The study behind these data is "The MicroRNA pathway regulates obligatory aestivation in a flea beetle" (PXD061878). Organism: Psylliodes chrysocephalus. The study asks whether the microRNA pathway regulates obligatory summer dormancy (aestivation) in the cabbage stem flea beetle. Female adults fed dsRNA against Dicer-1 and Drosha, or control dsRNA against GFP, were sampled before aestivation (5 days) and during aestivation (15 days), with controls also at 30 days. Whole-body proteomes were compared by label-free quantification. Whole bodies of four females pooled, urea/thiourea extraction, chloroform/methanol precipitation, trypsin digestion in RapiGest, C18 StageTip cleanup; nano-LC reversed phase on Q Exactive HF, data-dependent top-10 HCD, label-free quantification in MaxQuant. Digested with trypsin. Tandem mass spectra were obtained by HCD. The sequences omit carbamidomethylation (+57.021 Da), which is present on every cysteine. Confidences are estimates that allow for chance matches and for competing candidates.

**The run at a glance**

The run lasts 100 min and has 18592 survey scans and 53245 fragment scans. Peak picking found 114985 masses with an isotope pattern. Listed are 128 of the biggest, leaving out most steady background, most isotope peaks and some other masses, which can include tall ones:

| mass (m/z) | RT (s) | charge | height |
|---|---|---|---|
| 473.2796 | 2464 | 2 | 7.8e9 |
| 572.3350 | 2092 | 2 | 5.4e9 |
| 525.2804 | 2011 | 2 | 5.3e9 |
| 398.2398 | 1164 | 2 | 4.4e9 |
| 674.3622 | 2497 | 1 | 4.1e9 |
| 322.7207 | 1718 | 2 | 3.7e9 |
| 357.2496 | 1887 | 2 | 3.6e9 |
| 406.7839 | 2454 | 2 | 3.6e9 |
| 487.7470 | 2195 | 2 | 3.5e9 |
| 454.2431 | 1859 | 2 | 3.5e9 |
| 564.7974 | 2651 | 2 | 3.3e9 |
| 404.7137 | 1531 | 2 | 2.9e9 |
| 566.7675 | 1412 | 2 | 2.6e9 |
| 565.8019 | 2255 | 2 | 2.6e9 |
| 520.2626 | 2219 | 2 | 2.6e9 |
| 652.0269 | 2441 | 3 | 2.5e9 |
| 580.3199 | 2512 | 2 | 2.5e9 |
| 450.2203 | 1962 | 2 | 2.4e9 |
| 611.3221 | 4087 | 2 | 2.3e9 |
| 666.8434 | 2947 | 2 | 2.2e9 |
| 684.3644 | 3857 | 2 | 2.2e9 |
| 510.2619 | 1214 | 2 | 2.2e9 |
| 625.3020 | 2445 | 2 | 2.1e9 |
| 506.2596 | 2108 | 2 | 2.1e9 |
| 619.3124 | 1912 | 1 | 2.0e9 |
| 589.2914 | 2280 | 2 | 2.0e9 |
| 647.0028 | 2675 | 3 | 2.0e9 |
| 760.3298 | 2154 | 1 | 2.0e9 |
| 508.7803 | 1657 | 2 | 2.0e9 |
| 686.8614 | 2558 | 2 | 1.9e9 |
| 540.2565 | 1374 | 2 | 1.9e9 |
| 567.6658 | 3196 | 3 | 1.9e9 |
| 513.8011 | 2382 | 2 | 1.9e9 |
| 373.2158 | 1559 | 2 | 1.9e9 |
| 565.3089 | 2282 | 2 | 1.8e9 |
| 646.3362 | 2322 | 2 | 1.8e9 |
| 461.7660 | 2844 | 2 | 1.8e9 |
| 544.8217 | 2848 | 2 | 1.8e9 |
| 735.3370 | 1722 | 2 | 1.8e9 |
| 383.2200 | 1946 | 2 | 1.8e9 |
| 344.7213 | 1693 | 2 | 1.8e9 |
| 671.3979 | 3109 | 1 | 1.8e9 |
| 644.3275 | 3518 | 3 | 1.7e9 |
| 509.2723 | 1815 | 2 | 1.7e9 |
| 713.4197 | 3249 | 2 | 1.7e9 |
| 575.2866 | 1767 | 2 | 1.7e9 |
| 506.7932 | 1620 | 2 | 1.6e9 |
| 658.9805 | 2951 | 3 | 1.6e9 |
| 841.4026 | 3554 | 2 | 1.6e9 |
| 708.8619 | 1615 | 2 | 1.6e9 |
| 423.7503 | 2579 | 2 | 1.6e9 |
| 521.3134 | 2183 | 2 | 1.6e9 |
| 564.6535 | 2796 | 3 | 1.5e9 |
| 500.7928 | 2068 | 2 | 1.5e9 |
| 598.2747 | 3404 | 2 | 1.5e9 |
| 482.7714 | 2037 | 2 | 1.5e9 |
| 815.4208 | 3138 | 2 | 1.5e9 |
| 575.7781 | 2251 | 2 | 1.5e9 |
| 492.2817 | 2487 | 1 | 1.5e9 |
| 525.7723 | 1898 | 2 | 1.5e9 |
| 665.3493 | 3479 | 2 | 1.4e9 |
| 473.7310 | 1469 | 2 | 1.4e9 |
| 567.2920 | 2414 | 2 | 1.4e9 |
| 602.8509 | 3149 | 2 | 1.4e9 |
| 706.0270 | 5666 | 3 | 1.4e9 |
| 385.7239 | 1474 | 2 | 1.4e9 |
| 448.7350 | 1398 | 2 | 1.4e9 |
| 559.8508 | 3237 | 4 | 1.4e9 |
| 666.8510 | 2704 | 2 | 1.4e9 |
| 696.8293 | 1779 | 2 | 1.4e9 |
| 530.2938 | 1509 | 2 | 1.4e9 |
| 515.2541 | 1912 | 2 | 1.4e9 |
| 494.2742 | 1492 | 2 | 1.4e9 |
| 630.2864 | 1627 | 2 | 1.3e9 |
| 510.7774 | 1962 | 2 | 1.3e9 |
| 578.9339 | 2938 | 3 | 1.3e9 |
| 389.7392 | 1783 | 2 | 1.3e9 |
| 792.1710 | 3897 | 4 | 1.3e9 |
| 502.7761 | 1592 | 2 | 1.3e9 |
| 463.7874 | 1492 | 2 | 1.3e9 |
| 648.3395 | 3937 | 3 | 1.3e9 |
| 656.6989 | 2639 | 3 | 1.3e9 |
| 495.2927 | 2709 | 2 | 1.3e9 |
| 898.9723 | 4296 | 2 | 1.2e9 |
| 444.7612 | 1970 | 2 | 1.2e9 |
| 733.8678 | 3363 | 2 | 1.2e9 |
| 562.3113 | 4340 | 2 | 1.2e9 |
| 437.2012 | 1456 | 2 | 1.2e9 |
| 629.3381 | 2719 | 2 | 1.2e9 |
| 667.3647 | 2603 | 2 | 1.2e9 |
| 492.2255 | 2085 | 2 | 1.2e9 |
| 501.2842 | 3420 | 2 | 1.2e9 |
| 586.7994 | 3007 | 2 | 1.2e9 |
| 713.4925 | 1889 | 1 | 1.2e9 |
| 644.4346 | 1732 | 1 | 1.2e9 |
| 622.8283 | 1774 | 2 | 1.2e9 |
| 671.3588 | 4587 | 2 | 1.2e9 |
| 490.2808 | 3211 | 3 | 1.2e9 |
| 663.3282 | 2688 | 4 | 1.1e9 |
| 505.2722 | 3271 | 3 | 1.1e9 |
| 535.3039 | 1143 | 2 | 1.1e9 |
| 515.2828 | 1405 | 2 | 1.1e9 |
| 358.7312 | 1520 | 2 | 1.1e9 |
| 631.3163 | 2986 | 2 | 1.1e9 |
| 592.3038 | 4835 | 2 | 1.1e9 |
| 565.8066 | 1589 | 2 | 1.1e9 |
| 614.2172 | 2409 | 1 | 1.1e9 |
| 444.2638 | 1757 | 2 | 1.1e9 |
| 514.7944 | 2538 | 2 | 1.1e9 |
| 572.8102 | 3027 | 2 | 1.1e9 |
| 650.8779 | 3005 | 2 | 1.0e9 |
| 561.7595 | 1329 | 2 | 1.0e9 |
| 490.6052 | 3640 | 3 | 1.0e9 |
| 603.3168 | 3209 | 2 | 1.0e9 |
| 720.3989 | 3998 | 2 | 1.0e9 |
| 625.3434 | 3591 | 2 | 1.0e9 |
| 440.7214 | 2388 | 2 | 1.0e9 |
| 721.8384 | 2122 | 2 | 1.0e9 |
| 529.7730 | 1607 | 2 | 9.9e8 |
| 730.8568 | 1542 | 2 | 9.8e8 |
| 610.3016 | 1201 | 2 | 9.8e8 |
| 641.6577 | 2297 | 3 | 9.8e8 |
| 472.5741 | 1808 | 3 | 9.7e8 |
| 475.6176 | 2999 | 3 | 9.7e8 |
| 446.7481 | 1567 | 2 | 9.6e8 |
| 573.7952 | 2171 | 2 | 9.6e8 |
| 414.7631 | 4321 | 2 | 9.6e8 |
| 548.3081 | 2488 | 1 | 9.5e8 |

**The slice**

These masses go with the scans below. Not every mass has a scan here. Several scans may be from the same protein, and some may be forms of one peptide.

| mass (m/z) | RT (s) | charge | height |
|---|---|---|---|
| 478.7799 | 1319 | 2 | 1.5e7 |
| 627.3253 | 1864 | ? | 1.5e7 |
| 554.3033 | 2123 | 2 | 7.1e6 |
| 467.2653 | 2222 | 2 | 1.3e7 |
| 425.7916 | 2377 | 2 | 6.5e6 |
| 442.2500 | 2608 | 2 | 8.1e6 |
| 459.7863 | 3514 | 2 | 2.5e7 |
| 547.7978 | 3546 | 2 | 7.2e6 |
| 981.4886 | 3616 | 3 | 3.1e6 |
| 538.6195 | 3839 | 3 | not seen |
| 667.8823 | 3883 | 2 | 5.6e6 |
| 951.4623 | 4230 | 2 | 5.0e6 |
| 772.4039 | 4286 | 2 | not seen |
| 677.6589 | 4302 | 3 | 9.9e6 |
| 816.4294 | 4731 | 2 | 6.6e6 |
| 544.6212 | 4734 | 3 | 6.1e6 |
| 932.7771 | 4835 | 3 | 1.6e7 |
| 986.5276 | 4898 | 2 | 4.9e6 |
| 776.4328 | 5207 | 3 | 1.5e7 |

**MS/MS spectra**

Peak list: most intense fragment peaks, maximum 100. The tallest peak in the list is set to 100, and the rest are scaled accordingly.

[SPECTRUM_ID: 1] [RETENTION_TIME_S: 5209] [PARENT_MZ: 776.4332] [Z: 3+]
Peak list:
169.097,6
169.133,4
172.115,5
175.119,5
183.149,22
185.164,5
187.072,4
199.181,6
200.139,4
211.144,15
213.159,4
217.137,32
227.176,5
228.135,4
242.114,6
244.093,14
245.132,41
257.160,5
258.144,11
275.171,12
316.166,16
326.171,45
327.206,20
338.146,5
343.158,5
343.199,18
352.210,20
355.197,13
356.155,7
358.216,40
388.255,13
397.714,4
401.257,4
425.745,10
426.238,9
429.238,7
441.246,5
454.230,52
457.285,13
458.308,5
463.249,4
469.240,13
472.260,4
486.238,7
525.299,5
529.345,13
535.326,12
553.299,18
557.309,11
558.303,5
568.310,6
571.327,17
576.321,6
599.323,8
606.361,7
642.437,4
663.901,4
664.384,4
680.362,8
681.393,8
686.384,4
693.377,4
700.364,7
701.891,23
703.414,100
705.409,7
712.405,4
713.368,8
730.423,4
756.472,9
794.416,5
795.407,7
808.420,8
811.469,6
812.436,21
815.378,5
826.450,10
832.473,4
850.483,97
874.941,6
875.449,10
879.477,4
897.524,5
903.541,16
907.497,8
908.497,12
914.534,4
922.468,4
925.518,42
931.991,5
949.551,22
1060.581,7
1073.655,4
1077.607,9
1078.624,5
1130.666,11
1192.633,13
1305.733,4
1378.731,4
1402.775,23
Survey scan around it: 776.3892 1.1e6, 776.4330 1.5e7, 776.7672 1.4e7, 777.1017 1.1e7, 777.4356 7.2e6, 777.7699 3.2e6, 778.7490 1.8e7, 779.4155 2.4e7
Sequences that fit:
- MILVNPSGIPLDQVFPAFLQK, 0.99
Source protein: Importin N-terminal domain-containing protein (PSYICH_LOCUS9995, A0A9P0GE21)
Fragment ions: 703.41 y6; 850.48 y7; 454.23 internal PLDQ; 326.17 internal PLD; 925.52 b9; 245.13 b2; 358.22 b3; 217.14 a2; 701.89 y12^2; 1402.78 y12; 949.55 y8; 183.15 internal IP-CO; 812.44 b8; 352.21 y6^2; 553.30 internal PLDQV; 571.33 b5; 316.17 internal FPA; 211.14 internal IP; 244.09 internal DQ; 1192.63 y10; 355.20 internal PSGI; 388.26 y3; 457.29 b4; 535.33 y4; 908.50 b9-NH3; 275.17 y2; 557.31 internal PAFLQ; 258.14 y2-NH3; 425.75 y7^2; 1077.61 y9; 1060.58 y9-NH3; 606.36 y5; 795.41 b8-NH3; 356.16 internal NPSG; 700.36 internal PLDQVF; 242.11 internal PSG; 169.10 internal PA; 199.18 internal IL-CO; 185.16 internal LV-CO; 227.18 internal IL; 257.16 y2-H2O; 794.42 b8-H2O; 897.52 a9; 343.16 internal DQV; 228.14 internal QV; 200.14 internal QV-CO; 1378.73 b13; 213.16 internal LV; 686.38 y6-NH3; 693.38 y12-NH3^2

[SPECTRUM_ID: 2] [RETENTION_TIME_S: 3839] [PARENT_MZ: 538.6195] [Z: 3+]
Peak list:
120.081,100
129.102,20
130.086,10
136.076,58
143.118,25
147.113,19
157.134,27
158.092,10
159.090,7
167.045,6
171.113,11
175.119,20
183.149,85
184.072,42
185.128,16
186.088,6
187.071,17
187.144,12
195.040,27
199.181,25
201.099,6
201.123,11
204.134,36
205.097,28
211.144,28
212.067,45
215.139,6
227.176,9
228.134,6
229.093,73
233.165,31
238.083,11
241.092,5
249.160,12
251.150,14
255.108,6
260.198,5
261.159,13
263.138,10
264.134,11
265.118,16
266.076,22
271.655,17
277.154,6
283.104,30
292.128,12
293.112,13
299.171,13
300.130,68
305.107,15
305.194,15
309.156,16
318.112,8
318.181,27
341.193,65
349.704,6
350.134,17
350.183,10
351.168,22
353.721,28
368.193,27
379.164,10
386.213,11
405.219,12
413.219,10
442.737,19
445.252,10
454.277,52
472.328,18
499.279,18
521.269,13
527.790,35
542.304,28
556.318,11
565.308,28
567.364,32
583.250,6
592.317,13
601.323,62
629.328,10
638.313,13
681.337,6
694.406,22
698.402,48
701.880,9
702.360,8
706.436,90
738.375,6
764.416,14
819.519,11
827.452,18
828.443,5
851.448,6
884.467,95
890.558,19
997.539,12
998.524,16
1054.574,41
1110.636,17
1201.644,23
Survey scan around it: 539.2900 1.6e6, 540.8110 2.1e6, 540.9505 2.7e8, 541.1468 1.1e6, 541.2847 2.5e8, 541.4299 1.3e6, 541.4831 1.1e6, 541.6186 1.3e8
Sequences that fit:
- NNAIFGLGEMILHGK, 0.99
Source protein: Importin N-terminal domain-containing protein (PSYICH_LOCUS9995, A0A9P0GE21)
Fragment ions: 120.08 Imm-F; 884.47 y8; 229.09 b2; 300.13 b3; 341.19 y3; 601.32 y11^2; 454.28 y4; 698.40 y6; 212.07 b2-NH3; 1054.57 y10; 204.13 y2; 527.79 y10^2; 567.36 y5; 233.17 internal IF-CO; 283.10 b3-NH3; 205.10 internal FG; 157.13 internal AI-CO; 318.18 internal IFG; 143.12 internal GL-CO; 199.18 internal IL-CO; 1201.64 y11; 129.10 y1-H2O; 147.11 y1; 442.74 y8^2; 499.28 y9^2; 827.45 y7; 187.07 internal GE; 185.13 internal AI; 251.15 internal LH; 299.17 internal NAI; 592.32 y11-H2O^2; 261.16 internal IF; 405.22 y7-H2O^2; 171.11 internal GL; 158.09 internal NA-CO; 130.09 y1-NH3; 227.18 internal IL; 318.11 internal GEM; 186.09 internal NA; 349.70 y6^2; 201.10 a2; 228.13 internal GLG

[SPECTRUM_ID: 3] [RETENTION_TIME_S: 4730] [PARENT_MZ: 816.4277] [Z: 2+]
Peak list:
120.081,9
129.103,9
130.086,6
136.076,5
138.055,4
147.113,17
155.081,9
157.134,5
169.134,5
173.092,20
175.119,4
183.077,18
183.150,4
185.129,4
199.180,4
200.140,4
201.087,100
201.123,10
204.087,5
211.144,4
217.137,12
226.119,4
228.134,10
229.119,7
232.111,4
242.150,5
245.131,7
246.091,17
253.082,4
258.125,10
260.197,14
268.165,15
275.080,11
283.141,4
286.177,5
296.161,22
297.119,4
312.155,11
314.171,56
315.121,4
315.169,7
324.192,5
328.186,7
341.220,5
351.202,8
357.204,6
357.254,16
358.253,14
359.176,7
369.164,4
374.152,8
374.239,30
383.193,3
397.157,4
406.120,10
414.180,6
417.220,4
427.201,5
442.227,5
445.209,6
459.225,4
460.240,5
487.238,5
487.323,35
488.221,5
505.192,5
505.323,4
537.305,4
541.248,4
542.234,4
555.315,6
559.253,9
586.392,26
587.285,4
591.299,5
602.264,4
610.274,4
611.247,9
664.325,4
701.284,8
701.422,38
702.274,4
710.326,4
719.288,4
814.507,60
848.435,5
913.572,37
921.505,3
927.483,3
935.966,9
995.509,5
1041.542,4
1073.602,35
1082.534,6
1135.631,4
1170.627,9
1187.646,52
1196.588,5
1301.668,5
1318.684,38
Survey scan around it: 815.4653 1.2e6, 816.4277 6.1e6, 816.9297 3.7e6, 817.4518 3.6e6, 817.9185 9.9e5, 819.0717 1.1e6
Sequences that fit:
- EAIMNCVIDVLNLK, 0.99
Source protein: Importin N-terminal domain-containing protein (PSYICH_LOCUS9995, A0A9P0GE21)
Fragment ions: 201.09 b2; 814.51 y7; 314.17 b3; 1187.65 y10; 1318.68 y11; 701.42 y6; 913.57 y8; 1073.60 y9; 487.32 y4; 374.24 y3; 586.39 y5; 296.16 b3-H2O; 173.09 a2; 183.08 b2-H2O; 147.11 y1; 246.09 internal MN; 260.20 y2; 217.14 internal IM-CO; 275.08 internal NC; 228.13 internal LN; 201.12 internal ID-CO; 406.12 internal MNC; 1170.63 y10-NH3; 559.25 b5; 129.10 y1-H2O; 374.15 internal NCV; 328.19 internal VID; 359.18 internal IMN; 245.13 internal IM; 229.12 internal ID; 445.21 b4; 130.09 y1-NH3; 1301.67 y11-NH3; 442.23 internal DVLN; 341.22 internal LNL; 427.20 b4-H2O; 505.19 internal MNCV; 488.22 internal CVID; 157.13 internal AI-CO; 286.18 a3; 200.14 internal LN-CO; 719.29 b6; 185.13 internal AI; 537.31 y9^2; 541.25 b5-H2O; 542.23 b5-NH3

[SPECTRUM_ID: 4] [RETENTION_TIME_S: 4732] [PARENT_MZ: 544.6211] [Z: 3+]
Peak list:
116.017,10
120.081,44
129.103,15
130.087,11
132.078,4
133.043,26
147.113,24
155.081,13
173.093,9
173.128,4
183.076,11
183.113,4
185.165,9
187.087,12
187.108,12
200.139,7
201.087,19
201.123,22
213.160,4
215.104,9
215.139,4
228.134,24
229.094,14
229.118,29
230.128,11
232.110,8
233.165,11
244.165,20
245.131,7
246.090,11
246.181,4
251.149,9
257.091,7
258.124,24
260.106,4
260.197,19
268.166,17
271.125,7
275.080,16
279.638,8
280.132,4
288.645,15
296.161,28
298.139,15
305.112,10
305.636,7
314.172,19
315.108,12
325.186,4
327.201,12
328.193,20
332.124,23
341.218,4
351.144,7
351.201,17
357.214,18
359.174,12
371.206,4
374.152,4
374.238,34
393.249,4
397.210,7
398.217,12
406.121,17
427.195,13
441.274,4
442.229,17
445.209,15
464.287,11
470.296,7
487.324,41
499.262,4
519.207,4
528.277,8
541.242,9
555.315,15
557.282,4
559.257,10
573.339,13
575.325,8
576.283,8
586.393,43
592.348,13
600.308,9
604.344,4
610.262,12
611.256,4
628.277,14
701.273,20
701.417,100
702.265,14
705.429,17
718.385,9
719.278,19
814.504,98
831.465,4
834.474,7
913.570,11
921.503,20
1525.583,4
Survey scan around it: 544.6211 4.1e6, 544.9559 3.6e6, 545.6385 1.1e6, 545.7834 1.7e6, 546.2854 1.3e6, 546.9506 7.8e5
Same neutral mass as scan 3, in a different charge state and at about the same time. The peaks in common include that scan's y1, y2, y3, y4, y5, y6, y7 and y8.
Sequences that fit:
- EAIMNCVIDVLNLK, 0.99
Source protein: Importin N-terminal domain-containing protein (PSYICH_LOCUS9995, A0A9P0GE21)
Fragment ions: 701.42 y6; 814.50 y7; 586.39 y5; 487.32 y4; 374.24 y3; 229.12 internal ID; 296.16 b3-H2O; 133.04 Imm-C(cam); 228.13 internal LN; 147.11 y1; 201.12 internal ID-CO; 701.27 b6-H2O; 244.17 y4^2; 260.20 y2; 719.28 b6; 314.17 b3; 201.09 b2; 357.21 y3-NH3; 442.23 internal DVLN; 406.12 internal MNC; 275.08 internal NC; 445.21 b4; 129.10 y1-H2O; 702.27 b6-NH3; 427.20 b4-H2O; 359.17 internal IMN; 327.20 internal VLN; 187.11 internal DV-CO; 130.09 y1-NH3; 913.57 y8; 246.09 internal MN; 183.08 b2-H2O; 559.26 b5; 215.10 internal DV; 541.24 b5-H2O; 185.17 internal VI-CO; 173.09 a2; 232.11 internal CV-CO; 200.14 internal LN-CO; 470.30 y4-NH3; 245.13 internal IM; 260.11 internal CV; 374.15 internal NCV; 341.22 internal LNL; 213.16 internal VI; 519.21 internal IMNC
Likely also present: AWIQTLSELQAFVK (3+, m/z 545.30): 246.18 y2; 258.12 b2; 371.21 b3; 393.25 y3; 464.29 y4; 592.35 y5; 705.43 y6; 834.47 y7; 921.50 y8

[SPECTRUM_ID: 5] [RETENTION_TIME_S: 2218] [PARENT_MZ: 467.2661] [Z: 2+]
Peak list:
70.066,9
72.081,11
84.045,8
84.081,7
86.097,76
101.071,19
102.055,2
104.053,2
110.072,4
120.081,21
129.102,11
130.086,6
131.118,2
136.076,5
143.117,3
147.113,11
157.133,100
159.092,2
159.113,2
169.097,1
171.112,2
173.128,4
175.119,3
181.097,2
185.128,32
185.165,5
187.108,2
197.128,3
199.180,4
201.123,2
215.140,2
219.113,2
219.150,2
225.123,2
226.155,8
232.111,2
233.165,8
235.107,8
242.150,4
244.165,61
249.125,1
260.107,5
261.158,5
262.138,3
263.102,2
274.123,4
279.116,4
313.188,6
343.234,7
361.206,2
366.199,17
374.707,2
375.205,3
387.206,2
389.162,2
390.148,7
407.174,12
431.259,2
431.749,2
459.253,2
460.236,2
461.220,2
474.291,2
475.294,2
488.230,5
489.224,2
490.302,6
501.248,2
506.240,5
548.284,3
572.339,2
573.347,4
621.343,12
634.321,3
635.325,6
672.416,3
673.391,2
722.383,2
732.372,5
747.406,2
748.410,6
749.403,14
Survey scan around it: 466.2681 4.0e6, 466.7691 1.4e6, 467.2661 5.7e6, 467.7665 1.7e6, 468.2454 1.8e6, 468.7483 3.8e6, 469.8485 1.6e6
Sequences that fit:
- ALQMFVPK, 0.99
Source protein: Importin N-terminal domain-containing protein (PSYICH_LOCUS9995, A0A9P0GE21)
Fragment ions: 157.13 a2; 86.10 Imm-L/I; 244.17 y2; 185.13 b2; 120.08 Imm-F; 101.07 Imm-Q; 749.40 y6; 407.17 internal QMF; 621.34 y5; 147.11 y1; 72.08 Imm-V; 129.10 y1-H2O; 70.07 Imm-P; 226.16 y2-H2O; 84.05 Imm-Q-NH3; 84.08 Imm-K-NH3; 343.23 y3; 313.19 b3; 490.30 y4; 130.09 y1-NH3; 260.11 internal QM; 732.37 y6-NH3; 506.24 internal QMFV; 242.15 internal LQ; 279.12 internal MF; 375.21 y6^2; 197.13 internal VP; 104.05 Imm-M; 232.11 internal QM-CO; 431.75 y7^2

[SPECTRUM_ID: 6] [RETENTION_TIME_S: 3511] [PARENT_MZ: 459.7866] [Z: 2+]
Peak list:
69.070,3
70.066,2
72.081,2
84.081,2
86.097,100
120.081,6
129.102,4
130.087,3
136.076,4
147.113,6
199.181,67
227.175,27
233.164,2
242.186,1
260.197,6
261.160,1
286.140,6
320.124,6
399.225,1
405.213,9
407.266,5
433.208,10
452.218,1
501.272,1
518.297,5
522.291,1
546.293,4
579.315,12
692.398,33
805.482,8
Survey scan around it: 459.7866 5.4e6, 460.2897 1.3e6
Sequences that fit:
- ILLGDFIK, 0.99
Source protein: Importin N-terminal domain-containing protein (PSYICH_LOCUS9995, A0A9P0GE21)
Fragment ions: 86.10 Imm-L/I; 199.18 a2; 692.40 y6; 227.18 b2; 579.32 y5; 433.21 internal LGDF; 805.48 y7; 260.20 y2; 286.14 internal LGD; 147.11 y1; 320.12 internal GDF; 120.08 Imm-F; 407.27 y3; 129.10 y1-H2O; 130.09 y1-NH3; 233.16 internal FI-CO; 84.08 Imm-K-NH3; 261.16 internal FI; 522.29 y4; 242.19 y2-H2O; 399.23 internal LLGD

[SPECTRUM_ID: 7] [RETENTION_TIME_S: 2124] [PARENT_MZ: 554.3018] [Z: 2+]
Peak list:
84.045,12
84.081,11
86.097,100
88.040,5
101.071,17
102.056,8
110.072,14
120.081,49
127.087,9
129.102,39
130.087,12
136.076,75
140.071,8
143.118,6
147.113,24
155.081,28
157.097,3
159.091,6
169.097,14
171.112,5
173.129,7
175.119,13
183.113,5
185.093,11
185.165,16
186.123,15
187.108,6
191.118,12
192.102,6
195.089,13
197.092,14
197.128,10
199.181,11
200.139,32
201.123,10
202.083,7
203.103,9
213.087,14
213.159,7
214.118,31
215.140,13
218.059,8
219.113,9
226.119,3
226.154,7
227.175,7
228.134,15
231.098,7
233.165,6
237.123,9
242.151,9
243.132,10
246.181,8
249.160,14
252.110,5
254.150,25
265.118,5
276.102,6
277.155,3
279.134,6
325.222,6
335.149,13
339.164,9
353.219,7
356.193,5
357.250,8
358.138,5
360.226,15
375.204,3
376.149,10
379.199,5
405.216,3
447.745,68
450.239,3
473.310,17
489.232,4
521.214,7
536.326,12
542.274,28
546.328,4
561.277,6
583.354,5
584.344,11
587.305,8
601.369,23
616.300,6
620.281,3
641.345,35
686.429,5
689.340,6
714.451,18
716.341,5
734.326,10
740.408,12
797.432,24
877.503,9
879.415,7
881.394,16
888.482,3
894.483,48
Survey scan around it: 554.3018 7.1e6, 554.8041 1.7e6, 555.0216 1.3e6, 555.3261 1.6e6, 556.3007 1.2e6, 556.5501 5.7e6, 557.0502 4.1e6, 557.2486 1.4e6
Sequences that fit:
- VNPGVVGFYR, 0.95
Source protein: Aminopeptidase (PSYICH_LOCUS6307, A0A9P0CRS8)
Fragment ions: 136.08 Imm-Y; 447.75 y8^2; 120.08 Imm-F; 894.48 y8; 641.35 y5; 214.12 b2; 542.27 y4; 254.15 internal PGV; 797.43 y7; 186.12 a2; 197.09 b2-NH3; 175.12 y1; 740.41 y6; 353.22 internal PGVV; 450.24 b5-NH3
Likely also present: NLFNVADCR (2+, m/z 554.76): 228.13 b2; 335.15 y2; 375.20 b3; 521.21 y4; 620.28 y5; 734.33 y6; 881.39 y7

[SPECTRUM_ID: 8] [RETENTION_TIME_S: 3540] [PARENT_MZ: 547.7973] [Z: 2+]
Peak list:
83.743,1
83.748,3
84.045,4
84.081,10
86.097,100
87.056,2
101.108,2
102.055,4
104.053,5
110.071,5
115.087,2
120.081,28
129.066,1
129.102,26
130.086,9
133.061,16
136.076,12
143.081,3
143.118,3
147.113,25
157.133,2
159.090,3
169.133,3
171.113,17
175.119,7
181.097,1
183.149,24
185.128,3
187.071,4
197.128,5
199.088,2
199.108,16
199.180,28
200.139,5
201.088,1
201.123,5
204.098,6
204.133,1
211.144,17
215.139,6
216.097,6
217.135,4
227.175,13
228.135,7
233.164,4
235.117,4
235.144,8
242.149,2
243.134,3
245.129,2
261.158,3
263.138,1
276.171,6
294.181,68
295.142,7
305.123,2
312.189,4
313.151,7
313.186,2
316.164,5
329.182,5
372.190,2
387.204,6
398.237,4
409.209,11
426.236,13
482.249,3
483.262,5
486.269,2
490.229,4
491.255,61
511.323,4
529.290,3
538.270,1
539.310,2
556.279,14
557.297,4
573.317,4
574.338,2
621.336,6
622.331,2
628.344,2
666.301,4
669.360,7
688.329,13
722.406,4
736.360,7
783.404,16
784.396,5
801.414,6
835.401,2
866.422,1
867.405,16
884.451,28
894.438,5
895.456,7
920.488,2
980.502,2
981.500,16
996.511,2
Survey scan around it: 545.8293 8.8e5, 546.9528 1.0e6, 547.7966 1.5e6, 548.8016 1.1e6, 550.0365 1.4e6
Sequences that fit:
- LPTNIFDFK, 0.99
Source protein: Cytochrome P450 (PSYICH_LOCUS139, A0A9P0CE22)
Fragment ions: 86.10 Imm-L/I; 294.18 y2; 491.26 y8^2; 884.45 y7; 120.08 Imm-F; 129.10 y1-H2O; 147.11 y1; 183.15 a2; 171.11 internal PT-CO; 211.14 b2; 199.11 internal PT; 783.40 y6; 981.50 y8; 556.28 y4; 688.33 internal PTNIFD; 426.24 b4; 409.21 y3; 84.08 Imm-K-NH3; 130.09 y1-NH3; 295.14 internal PTN-H2O; 228.14 internal NI; 669.36 y5; 313.15 internal PTN; 276.17 y2-H2O; 801.41 b7; 216.10 internal TN; 329.18 internal TNI; 200.14 internal NI-CO; 398.24 a4; 490.23 internal NIFD; 233.16 internal IF-CO; 312.19 b3; 261.16 internal IF; 482.25 y8-H2O^2; 101.11 Imm-K; 87.06 Imm-N; 181.10 internal PT-H2O; 538.27 y4-H2O

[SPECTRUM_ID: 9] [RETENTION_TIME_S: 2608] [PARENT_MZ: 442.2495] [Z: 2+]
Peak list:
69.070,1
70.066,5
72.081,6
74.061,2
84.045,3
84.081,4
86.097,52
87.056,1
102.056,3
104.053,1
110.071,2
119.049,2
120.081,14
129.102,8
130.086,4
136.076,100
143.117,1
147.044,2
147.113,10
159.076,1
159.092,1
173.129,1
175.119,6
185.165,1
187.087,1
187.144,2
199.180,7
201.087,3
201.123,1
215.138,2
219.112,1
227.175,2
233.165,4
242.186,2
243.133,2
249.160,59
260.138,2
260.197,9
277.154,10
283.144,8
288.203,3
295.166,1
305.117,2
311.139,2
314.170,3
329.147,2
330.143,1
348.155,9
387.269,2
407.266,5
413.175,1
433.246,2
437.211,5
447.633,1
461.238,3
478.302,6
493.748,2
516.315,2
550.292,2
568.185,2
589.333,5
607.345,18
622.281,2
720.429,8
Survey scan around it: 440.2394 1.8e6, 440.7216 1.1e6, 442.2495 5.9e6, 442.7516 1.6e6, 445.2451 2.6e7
Sequences that fit:
- YLEAFLK, 0.99
Source protein: Importin N-terminal domain-containing protein (PSYICH_LOCUS9995, A0A9P0GE21)
Fragment ions: 136.08 Imm-Y; 249.16 a2; 86.10 Imm-L/I; 607.35 y5; 120.08 Imm-F; 277.15 b2; 147.11 y1; 348.16 internal EAF; 260.20 y2; 720.43 y6; 129.10 y1-H2O; 478.30 y4; 589.33 y5-H2O; 407.27 y3; 84.08 Imm-K-NH3; 130.09 y1-NH3; 102.06 Imm-E; 201.09 internal EA; 461.24 internal LEAF; 314.17 internal LEA; 84.05 Imm-E-H2O; 433.25 precursor-H2O^2; 215.14 internal LE-CO; 243.13 internal LE; 242.19 y2-H2O; 219.11 internal AF; 330.14 internal EAF-H2O

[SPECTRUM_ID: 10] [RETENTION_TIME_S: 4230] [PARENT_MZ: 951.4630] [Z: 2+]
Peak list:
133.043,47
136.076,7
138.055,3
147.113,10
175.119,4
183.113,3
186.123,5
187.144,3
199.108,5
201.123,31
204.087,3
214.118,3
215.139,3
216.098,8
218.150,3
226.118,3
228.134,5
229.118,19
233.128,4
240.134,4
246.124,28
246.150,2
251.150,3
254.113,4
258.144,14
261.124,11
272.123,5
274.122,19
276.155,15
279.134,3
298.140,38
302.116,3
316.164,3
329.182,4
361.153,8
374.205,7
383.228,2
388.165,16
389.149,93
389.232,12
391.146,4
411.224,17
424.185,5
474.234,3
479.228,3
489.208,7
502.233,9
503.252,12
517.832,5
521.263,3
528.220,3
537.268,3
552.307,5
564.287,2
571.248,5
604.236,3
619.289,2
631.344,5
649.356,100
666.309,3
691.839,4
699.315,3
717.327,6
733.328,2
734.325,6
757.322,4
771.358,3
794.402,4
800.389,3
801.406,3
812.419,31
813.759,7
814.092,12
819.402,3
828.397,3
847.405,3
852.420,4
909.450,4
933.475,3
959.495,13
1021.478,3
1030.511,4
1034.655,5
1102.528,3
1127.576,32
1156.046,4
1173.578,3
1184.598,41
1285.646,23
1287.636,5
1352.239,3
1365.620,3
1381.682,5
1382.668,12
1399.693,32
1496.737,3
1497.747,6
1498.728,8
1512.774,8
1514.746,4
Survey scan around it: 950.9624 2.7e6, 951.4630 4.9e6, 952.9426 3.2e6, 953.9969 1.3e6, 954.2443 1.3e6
Sequences that fit:
- DICINTGPAFYPYIEK selected as M+1, 0.99
Source protein: Importin N-terminal domain-containing protein (PSYICH_LOCUS9995, A0A9P0GE21)
Fragment ions: 649.36 y5; 389.15 b3; 133.04 Imm-C(cam); 1184.60 y10; 1127.58 y9; 1399.69 y12; 201.12 a2; 812.42 y6; 1285.65 y11; 274.12 internal IC; 229.12 b2; 388.17 internal CIN; 276.16 y2; 258.14 y2-H2O; 959.50 y7; 503.25 internal PYIE; 1382.67 y12-NH3; 261.12 internal YP; 147.11 y1; 502.23 b4; 361.15 a3; 216.10 internal NT; 1512.77 y13; 136.08 Imm-Y; 374.21 internal PYI; 717.33 b6; 1381.68 y12-H2O; 552.31 y4; 631.34 y5-H2O; 228.13 internal IN; 424.19 internal YPY; 233.13 internal YP-CO; 329.18 internal INT; 691.84 y12-NH3^2; 757.32 b7-NH3; 794.40 y6-H2O; 226.12 internal GPA; 479.23 internal PAFY; 537.27 internal YPYI; 316.16 internal PAF; 828.40 y14-NH3^2; 699.32 b6-H2O; 564.29 y9^2

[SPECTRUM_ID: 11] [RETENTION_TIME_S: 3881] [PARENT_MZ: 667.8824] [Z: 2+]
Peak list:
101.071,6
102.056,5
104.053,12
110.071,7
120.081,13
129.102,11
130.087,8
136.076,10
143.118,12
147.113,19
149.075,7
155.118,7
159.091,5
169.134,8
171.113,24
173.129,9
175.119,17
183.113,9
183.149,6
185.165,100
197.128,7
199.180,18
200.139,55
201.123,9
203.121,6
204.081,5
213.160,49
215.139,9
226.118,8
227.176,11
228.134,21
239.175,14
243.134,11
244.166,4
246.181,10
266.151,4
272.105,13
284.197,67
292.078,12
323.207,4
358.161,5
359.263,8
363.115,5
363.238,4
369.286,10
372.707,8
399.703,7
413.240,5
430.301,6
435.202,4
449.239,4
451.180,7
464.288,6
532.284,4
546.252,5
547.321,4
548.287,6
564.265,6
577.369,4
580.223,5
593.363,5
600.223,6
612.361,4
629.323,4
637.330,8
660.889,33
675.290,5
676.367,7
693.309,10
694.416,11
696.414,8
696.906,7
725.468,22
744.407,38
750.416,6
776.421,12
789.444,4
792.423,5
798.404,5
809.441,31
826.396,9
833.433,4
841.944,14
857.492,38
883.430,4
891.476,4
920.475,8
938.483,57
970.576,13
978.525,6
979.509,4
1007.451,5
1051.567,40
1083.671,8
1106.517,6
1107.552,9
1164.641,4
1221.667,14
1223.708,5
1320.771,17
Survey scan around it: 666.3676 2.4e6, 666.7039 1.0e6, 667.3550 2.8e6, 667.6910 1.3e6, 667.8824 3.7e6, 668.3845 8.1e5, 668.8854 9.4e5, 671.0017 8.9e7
Sequences that fit:
- LGLLEDTYALVK, 0.99
Source protein: Aminopeptidase (PSYICH_LOCUS6307, A0A9P0CRS8)
Fragment ions: 284.20 b3; 938.48 y8; 1051.57 y9; 809.44 y7; 171.11 b2; 147.11 y1; 1221.67 y11; 143.12 a2; 129.10 y1-H2O; 694.42 y6; 246.18 y2; 136.08 Imm-Y; 920.48 y8-H2O; 359.26 y3; 130.09 y1-NH3; 451.18 internal DTYA; 430.30 y4; 358.16 internal LED; 593.36 y5; 413.24 internal GLLE; 102.06 Imm-E; 1164.64 y10; 449.24 internal TYAL

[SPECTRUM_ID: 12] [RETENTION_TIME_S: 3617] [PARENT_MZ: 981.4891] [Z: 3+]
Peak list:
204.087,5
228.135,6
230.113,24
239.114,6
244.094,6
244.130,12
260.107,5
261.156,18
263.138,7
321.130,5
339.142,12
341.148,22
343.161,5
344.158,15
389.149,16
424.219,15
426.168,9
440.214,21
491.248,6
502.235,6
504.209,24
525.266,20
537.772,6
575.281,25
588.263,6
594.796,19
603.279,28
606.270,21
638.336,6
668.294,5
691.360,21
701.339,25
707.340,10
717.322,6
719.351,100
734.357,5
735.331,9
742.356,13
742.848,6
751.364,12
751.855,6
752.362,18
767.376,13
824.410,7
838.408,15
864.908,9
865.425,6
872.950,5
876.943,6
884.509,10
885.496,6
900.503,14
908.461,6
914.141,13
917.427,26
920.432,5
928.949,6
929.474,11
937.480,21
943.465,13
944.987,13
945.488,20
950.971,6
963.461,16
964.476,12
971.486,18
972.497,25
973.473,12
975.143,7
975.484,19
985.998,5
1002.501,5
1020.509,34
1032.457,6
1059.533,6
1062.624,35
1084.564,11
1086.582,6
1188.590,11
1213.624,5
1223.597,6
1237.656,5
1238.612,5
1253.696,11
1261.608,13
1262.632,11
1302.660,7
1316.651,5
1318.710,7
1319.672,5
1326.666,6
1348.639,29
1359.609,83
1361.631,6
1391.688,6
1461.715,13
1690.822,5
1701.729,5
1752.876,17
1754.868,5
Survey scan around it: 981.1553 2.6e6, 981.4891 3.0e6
Sequences that fit:
- NSHSIEVAVHNPSEINQIFDAITYNK selected as M+2, 0.99
Source protein: Aminopeptidase (PSYICH_LOCUS6307, A0A9P0CRS8)
Fragment ions: 972.50 y8+i; 937.48 b9; 525.27 y4; 975.48 precursor-NH3^3+i; 594.80 b11^2; 971.49 y8; 261.16 y2; 1752.88 y15; 838.41 b8; 424.22 y3; 767.38 b7; 742.36 b14-H2O^2; 751.36 b14^2; 339.14 b3; 244.13 y2-NH3; 1188.59 b11; 1084.56 y9; 426.17 b4; 864.91 b16^2; 975.14 precursor-NH3^3; 263.14 y4^2; 824.41 y7; 928.95 b17^2; 1326.67 y11; 537.77 b10^2; 876.94 y15^2; 742.85 b14-NH3^2; 920.43 b9-NH3; 668.29 b6; 321.13 b3-H2O; 1002.50 y17^2

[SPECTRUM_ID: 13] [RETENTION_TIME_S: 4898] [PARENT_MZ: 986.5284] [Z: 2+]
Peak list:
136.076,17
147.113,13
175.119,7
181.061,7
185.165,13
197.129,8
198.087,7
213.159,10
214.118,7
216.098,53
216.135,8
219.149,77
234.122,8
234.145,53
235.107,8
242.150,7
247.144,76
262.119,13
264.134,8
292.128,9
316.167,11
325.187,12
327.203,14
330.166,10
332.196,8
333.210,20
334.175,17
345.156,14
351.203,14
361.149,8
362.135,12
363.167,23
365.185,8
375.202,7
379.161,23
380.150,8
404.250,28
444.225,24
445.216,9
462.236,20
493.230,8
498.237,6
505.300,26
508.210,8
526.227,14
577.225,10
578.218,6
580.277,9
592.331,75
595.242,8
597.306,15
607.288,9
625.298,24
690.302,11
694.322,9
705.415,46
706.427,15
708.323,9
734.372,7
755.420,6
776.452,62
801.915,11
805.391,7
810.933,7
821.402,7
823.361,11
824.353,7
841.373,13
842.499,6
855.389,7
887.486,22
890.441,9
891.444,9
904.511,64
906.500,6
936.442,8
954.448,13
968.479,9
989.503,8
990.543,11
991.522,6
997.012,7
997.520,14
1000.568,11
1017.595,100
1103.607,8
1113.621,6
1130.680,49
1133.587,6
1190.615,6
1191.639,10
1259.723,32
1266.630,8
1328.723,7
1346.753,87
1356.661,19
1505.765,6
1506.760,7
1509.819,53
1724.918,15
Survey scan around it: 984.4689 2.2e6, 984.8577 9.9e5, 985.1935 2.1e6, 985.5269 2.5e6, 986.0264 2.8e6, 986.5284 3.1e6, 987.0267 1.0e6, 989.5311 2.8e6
Sequences that fit:
- VFSQYSEILQALSTAVSK selected as M+1, 0.99
Source protein: Importin N-terminal domain-containing protein (PSYICH_LOCUS9995, A0A9P0GE21)
Fragment ions: 1017.60 y10; 1346.75 y13; 219.15 a2; 247.14 b2; 592.33 y6; 904.51 y9; 776.45 y8; 216.10 internal SQ; 234.15 y2; 1509.82 y14; 1130.68 y11; 705.42 y7; 1259.72 y12; 404.25 y4; 505.30 y5; 625.30 b5; 444.23 b4-H2O; 379.16 internal SQY; 363.17 internal FSQ; 887.49 y9-NH3; 462.24 b4; 333.21 y3; 334.18 b3; 136.08 Imm-Y; 1724.92 y16; 597.31 a5; 526.23 internal FSQY; 345.16 internal FSQ-H2O; 841.37 b7; 147.11 y1; 316.17 b3-H2O; 823.36 b7-H2O; 1000.57 y10-NH3; 330.17 internal SEI; 292.13 internal QY; 607.29 b5-H2O; 694.32 b6-H2O; 235.11 internal FS; 361.15 internal SQY-H2O; 216.14 y2-H2O; 493.23 internal YSEI; 936.44 b8-H2O; 264.13 internal QY-CO; 1266.63 b11; 198.09 internal SQ-H2O; 810.93 y15-NH3^2; 824.35 b7-NH3; 242.15 internal LQ; 755.42 y14^2

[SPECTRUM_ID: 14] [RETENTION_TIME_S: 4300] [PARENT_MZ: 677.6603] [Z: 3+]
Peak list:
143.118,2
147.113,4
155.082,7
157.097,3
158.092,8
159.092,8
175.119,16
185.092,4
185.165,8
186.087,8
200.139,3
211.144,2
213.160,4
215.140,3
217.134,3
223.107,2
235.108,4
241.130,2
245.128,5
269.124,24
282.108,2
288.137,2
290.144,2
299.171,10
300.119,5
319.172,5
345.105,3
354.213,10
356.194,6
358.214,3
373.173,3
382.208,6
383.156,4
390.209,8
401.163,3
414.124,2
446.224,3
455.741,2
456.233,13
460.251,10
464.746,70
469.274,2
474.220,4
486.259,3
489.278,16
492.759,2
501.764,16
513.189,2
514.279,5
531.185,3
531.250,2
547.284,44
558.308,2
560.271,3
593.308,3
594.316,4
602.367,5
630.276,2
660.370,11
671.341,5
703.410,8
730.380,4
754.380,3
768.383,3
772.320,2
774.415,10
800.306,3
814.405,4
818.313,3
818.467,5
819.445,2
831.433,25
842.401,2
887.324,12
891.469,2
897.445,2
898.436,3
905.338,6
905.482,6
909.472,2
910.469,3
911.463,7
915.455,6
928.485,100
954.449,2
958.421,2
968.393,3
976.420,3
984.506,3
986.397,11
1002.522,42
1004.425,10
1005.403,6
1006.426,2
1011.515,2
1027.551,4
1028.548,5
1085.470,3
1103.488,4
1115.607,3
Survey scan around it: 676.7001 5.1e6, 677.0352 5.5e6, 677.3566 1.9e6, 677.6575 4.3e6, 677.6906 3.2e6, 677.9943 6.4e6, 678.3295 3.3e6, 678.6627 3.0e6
Sequences that fit: no confident match

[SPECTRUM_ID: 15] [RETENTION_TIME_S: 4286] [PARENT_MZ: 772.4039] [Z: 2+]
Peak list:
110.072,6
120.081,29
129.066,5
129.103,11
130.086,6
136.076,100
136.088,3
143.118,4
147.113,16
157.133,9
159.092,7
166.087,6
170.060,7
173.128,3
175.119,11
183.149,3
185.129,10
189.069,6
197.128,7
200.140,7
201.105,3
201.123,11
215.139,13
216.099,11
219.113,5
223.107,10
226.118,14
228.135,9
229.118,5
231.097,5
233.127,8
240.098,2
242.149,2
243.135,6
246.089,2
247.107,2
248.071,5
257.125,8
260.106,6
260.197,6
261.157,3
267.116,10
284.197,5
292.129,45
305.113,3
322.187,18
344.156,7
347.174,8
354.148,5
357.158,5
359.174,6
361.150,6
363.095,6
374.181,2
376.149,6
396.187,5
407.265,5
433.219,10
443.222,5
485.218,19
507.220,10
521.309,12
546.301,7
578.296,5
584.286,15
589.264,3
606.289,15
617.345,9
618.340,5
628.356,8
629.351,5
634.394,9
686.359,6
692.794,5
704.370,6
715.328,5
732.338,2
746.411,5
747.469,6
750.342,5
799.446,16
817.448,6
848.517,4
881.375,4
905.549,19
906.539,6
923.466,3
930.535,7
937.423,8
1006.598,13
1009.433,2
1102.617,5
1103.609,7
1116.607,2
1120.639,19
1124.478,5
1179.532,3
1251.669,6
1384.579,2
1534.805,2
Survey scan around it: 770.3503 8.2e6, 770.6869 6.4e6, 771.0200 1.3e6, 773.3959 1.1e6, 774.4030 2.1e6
Sequences that fit:
- AGYMNTGTLLNFLK selected as M+1, 0.99
Source protein: Aminopeptidase (PSYICH_LOCUS6307, A0A9P0CRS8)
Fragment ions: 136.08 Imm-Y; 292.13 b3; 120.08 Imm-F; 1120.64 y10; 905.55 y8; 147.11 y1; 1006.60 y9; 521.31 y4; 129.10 y1-H2O; 617.35 y11-H2O^2; 634.39 y5; 1103.61 y10-NH3; 1251.67 y11; 260.20 y2; 747.47 y6; 130.09 y1-NH3; 407.27 y3; 129.07 b2; 1102.62 y10-H2O; 848.52 y7

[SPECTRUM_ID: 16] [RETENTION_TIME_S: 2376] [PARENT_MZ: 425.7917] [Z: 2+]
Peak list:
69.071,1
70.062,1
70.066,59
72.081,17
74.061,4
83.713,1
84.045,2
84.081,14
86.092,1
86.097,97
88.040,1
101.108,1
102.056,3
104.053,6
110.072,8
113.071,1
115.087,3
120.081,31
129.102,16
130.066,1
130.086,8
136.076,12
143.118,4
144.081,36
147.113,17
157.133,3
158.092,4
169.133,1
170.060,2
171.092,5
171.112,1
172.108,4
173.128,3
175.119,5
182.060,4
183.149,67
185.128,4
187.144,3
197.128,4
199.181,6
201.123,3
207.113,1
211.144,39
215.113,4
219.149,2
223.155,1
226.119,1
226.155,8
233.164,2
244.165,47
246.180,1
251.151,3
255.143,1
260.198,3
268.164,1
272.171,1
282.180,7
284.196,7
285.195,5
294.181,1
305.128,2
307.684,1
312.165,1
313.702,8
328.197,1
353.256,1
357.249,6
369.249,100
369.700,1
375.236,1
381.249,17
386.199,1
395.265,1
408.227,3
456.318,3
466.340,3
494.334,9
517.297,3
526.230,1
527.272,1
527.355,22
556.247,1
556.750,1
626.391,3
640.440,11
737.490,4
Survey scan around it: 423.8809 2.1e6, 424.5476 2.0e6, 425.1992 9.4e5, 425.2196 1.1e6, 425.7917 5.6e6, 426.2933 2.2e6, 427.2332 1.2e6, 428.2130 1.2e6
Sequences that fit:
- LPIAVIPK, 0.99
Source protein: Aminopeptidase (PSYICH_LOCUS6307, A0A9P0CRS8)
Fragment ions: 369.25 y7^2; 86.10 Imm-L/I; 183.15 a2; 70.07 Imm-P; 244.17 y2; 211.14 b2; 527.36 y5; 147.11 y1; 72.08 Imm-V; 381.25 internal PIAV; 129.10 y1-H2O; 84.08 Imm-K-NH3; 640.44 y6; 494.33 b5; 130.09 y1-NH3; 226.16 y2-H2O; 284.20 internal IAV; 282.18 internal PIA; 357.25 y3; 185.13 internal IA; 143.12 internal AV-CO; 737.49 y7; 157.13 internal IA-CO; 456.32 y4; 466.34 a5; 101.11 Imm-K; 171.11 internal AV; 395.27 b4

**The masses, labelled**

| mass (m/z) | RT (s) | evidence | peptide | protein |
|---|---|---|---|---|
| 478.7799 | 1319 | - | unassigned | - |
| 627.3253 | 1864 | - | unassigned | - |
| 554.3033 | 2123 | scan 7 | VNPGVVGFYR | Aminopeptidase (A0A9P0CRS8) |
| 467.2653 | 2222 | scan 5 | ALQMFVPK | Importin N-terminal domain-containing protein (A0A9P0GE21) |
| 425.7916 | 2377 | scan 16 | LPIAVIPK | Aminopeptidase (A0A9P0CRS8) |
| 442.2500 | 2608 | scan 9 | YLEAFLK | Importin N-terminal domain-containing protein (A0A9P0GE21) |
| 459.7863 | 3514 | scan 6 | ILLGDFIK | Importin N-terminal domain-containing protein (A0A9P0GE21) |
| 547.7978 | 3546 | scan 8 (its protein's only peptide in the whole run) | LPTNIFDFK | Cytochrome P450 (A0A9P0CE22) (rests on one peptide) |
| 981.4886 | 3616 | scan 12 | NSHSIEVAVHNPSEINQIFDAITYNK selected as M+2 | Aminopeptidase (A0A9P0CRS8) |
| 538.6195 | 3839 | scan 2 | NNAIFGLGEMILHGK | Importin N-terminal domain-containing protein (A0A9P0GE21) |
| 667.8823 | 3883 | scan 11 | LGLLEDTYALVK | Aminopeptidase (A0A9P0CRS8) |
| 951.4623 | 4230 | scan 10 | DICINTGPAFYPYIEK selected as M+1 | Importin N-terminal domain-containing protein (A0A9P0GE21) |
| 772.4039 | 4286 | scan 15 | AGYMNTGTLLNFLK selected as M+1 | Aminopeptidase (A0A9P0CRS8) |
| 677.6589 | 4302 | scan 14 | unassigned | - |
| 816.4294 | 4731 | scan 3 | EAIMNCVIDVLNLK | Importin N-terminal domain-containing protein (A0A9P0GE21) |
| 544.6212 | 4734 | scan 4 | EAIMNCVIDVLNLK | Importin N-terminal domain-containing protein (A0A9P0GE21) |
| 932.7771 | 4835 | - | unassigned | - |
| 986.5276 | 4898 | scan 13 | VFSQYSEILQALSTAVSK selected as M+1 | Importin N-terminal domain-containing protein (A0A9P0GE21) |
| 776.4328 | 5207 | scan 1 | MILVNPSGIPLDQVFPAFLQK | Importin N-terminal domain-containing protein (A0A9P0GE21) |

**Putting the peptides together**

- Scans 1, 2, 3, 4, 5, 6, 9, 10 and 13: 8 peptides of Importin N-terminal domain-containing protein (PSYICH_LOCUS9995, A0A9P0GE21). These scans cover residues 388-394, 691-706, 752-759, 799-812, 925-939, 942-959, 976-996 and 1051-1058 of its 1089 residues.
- Scans 7, 11, 12, 15 and 16: 5 peptides of Aminopeptidase (PSYICH_LOCUS6307, A0A9P0CRS8). These scans cover residues 10-17, 367-392, 531-540 and 566-591 of its 867 residues.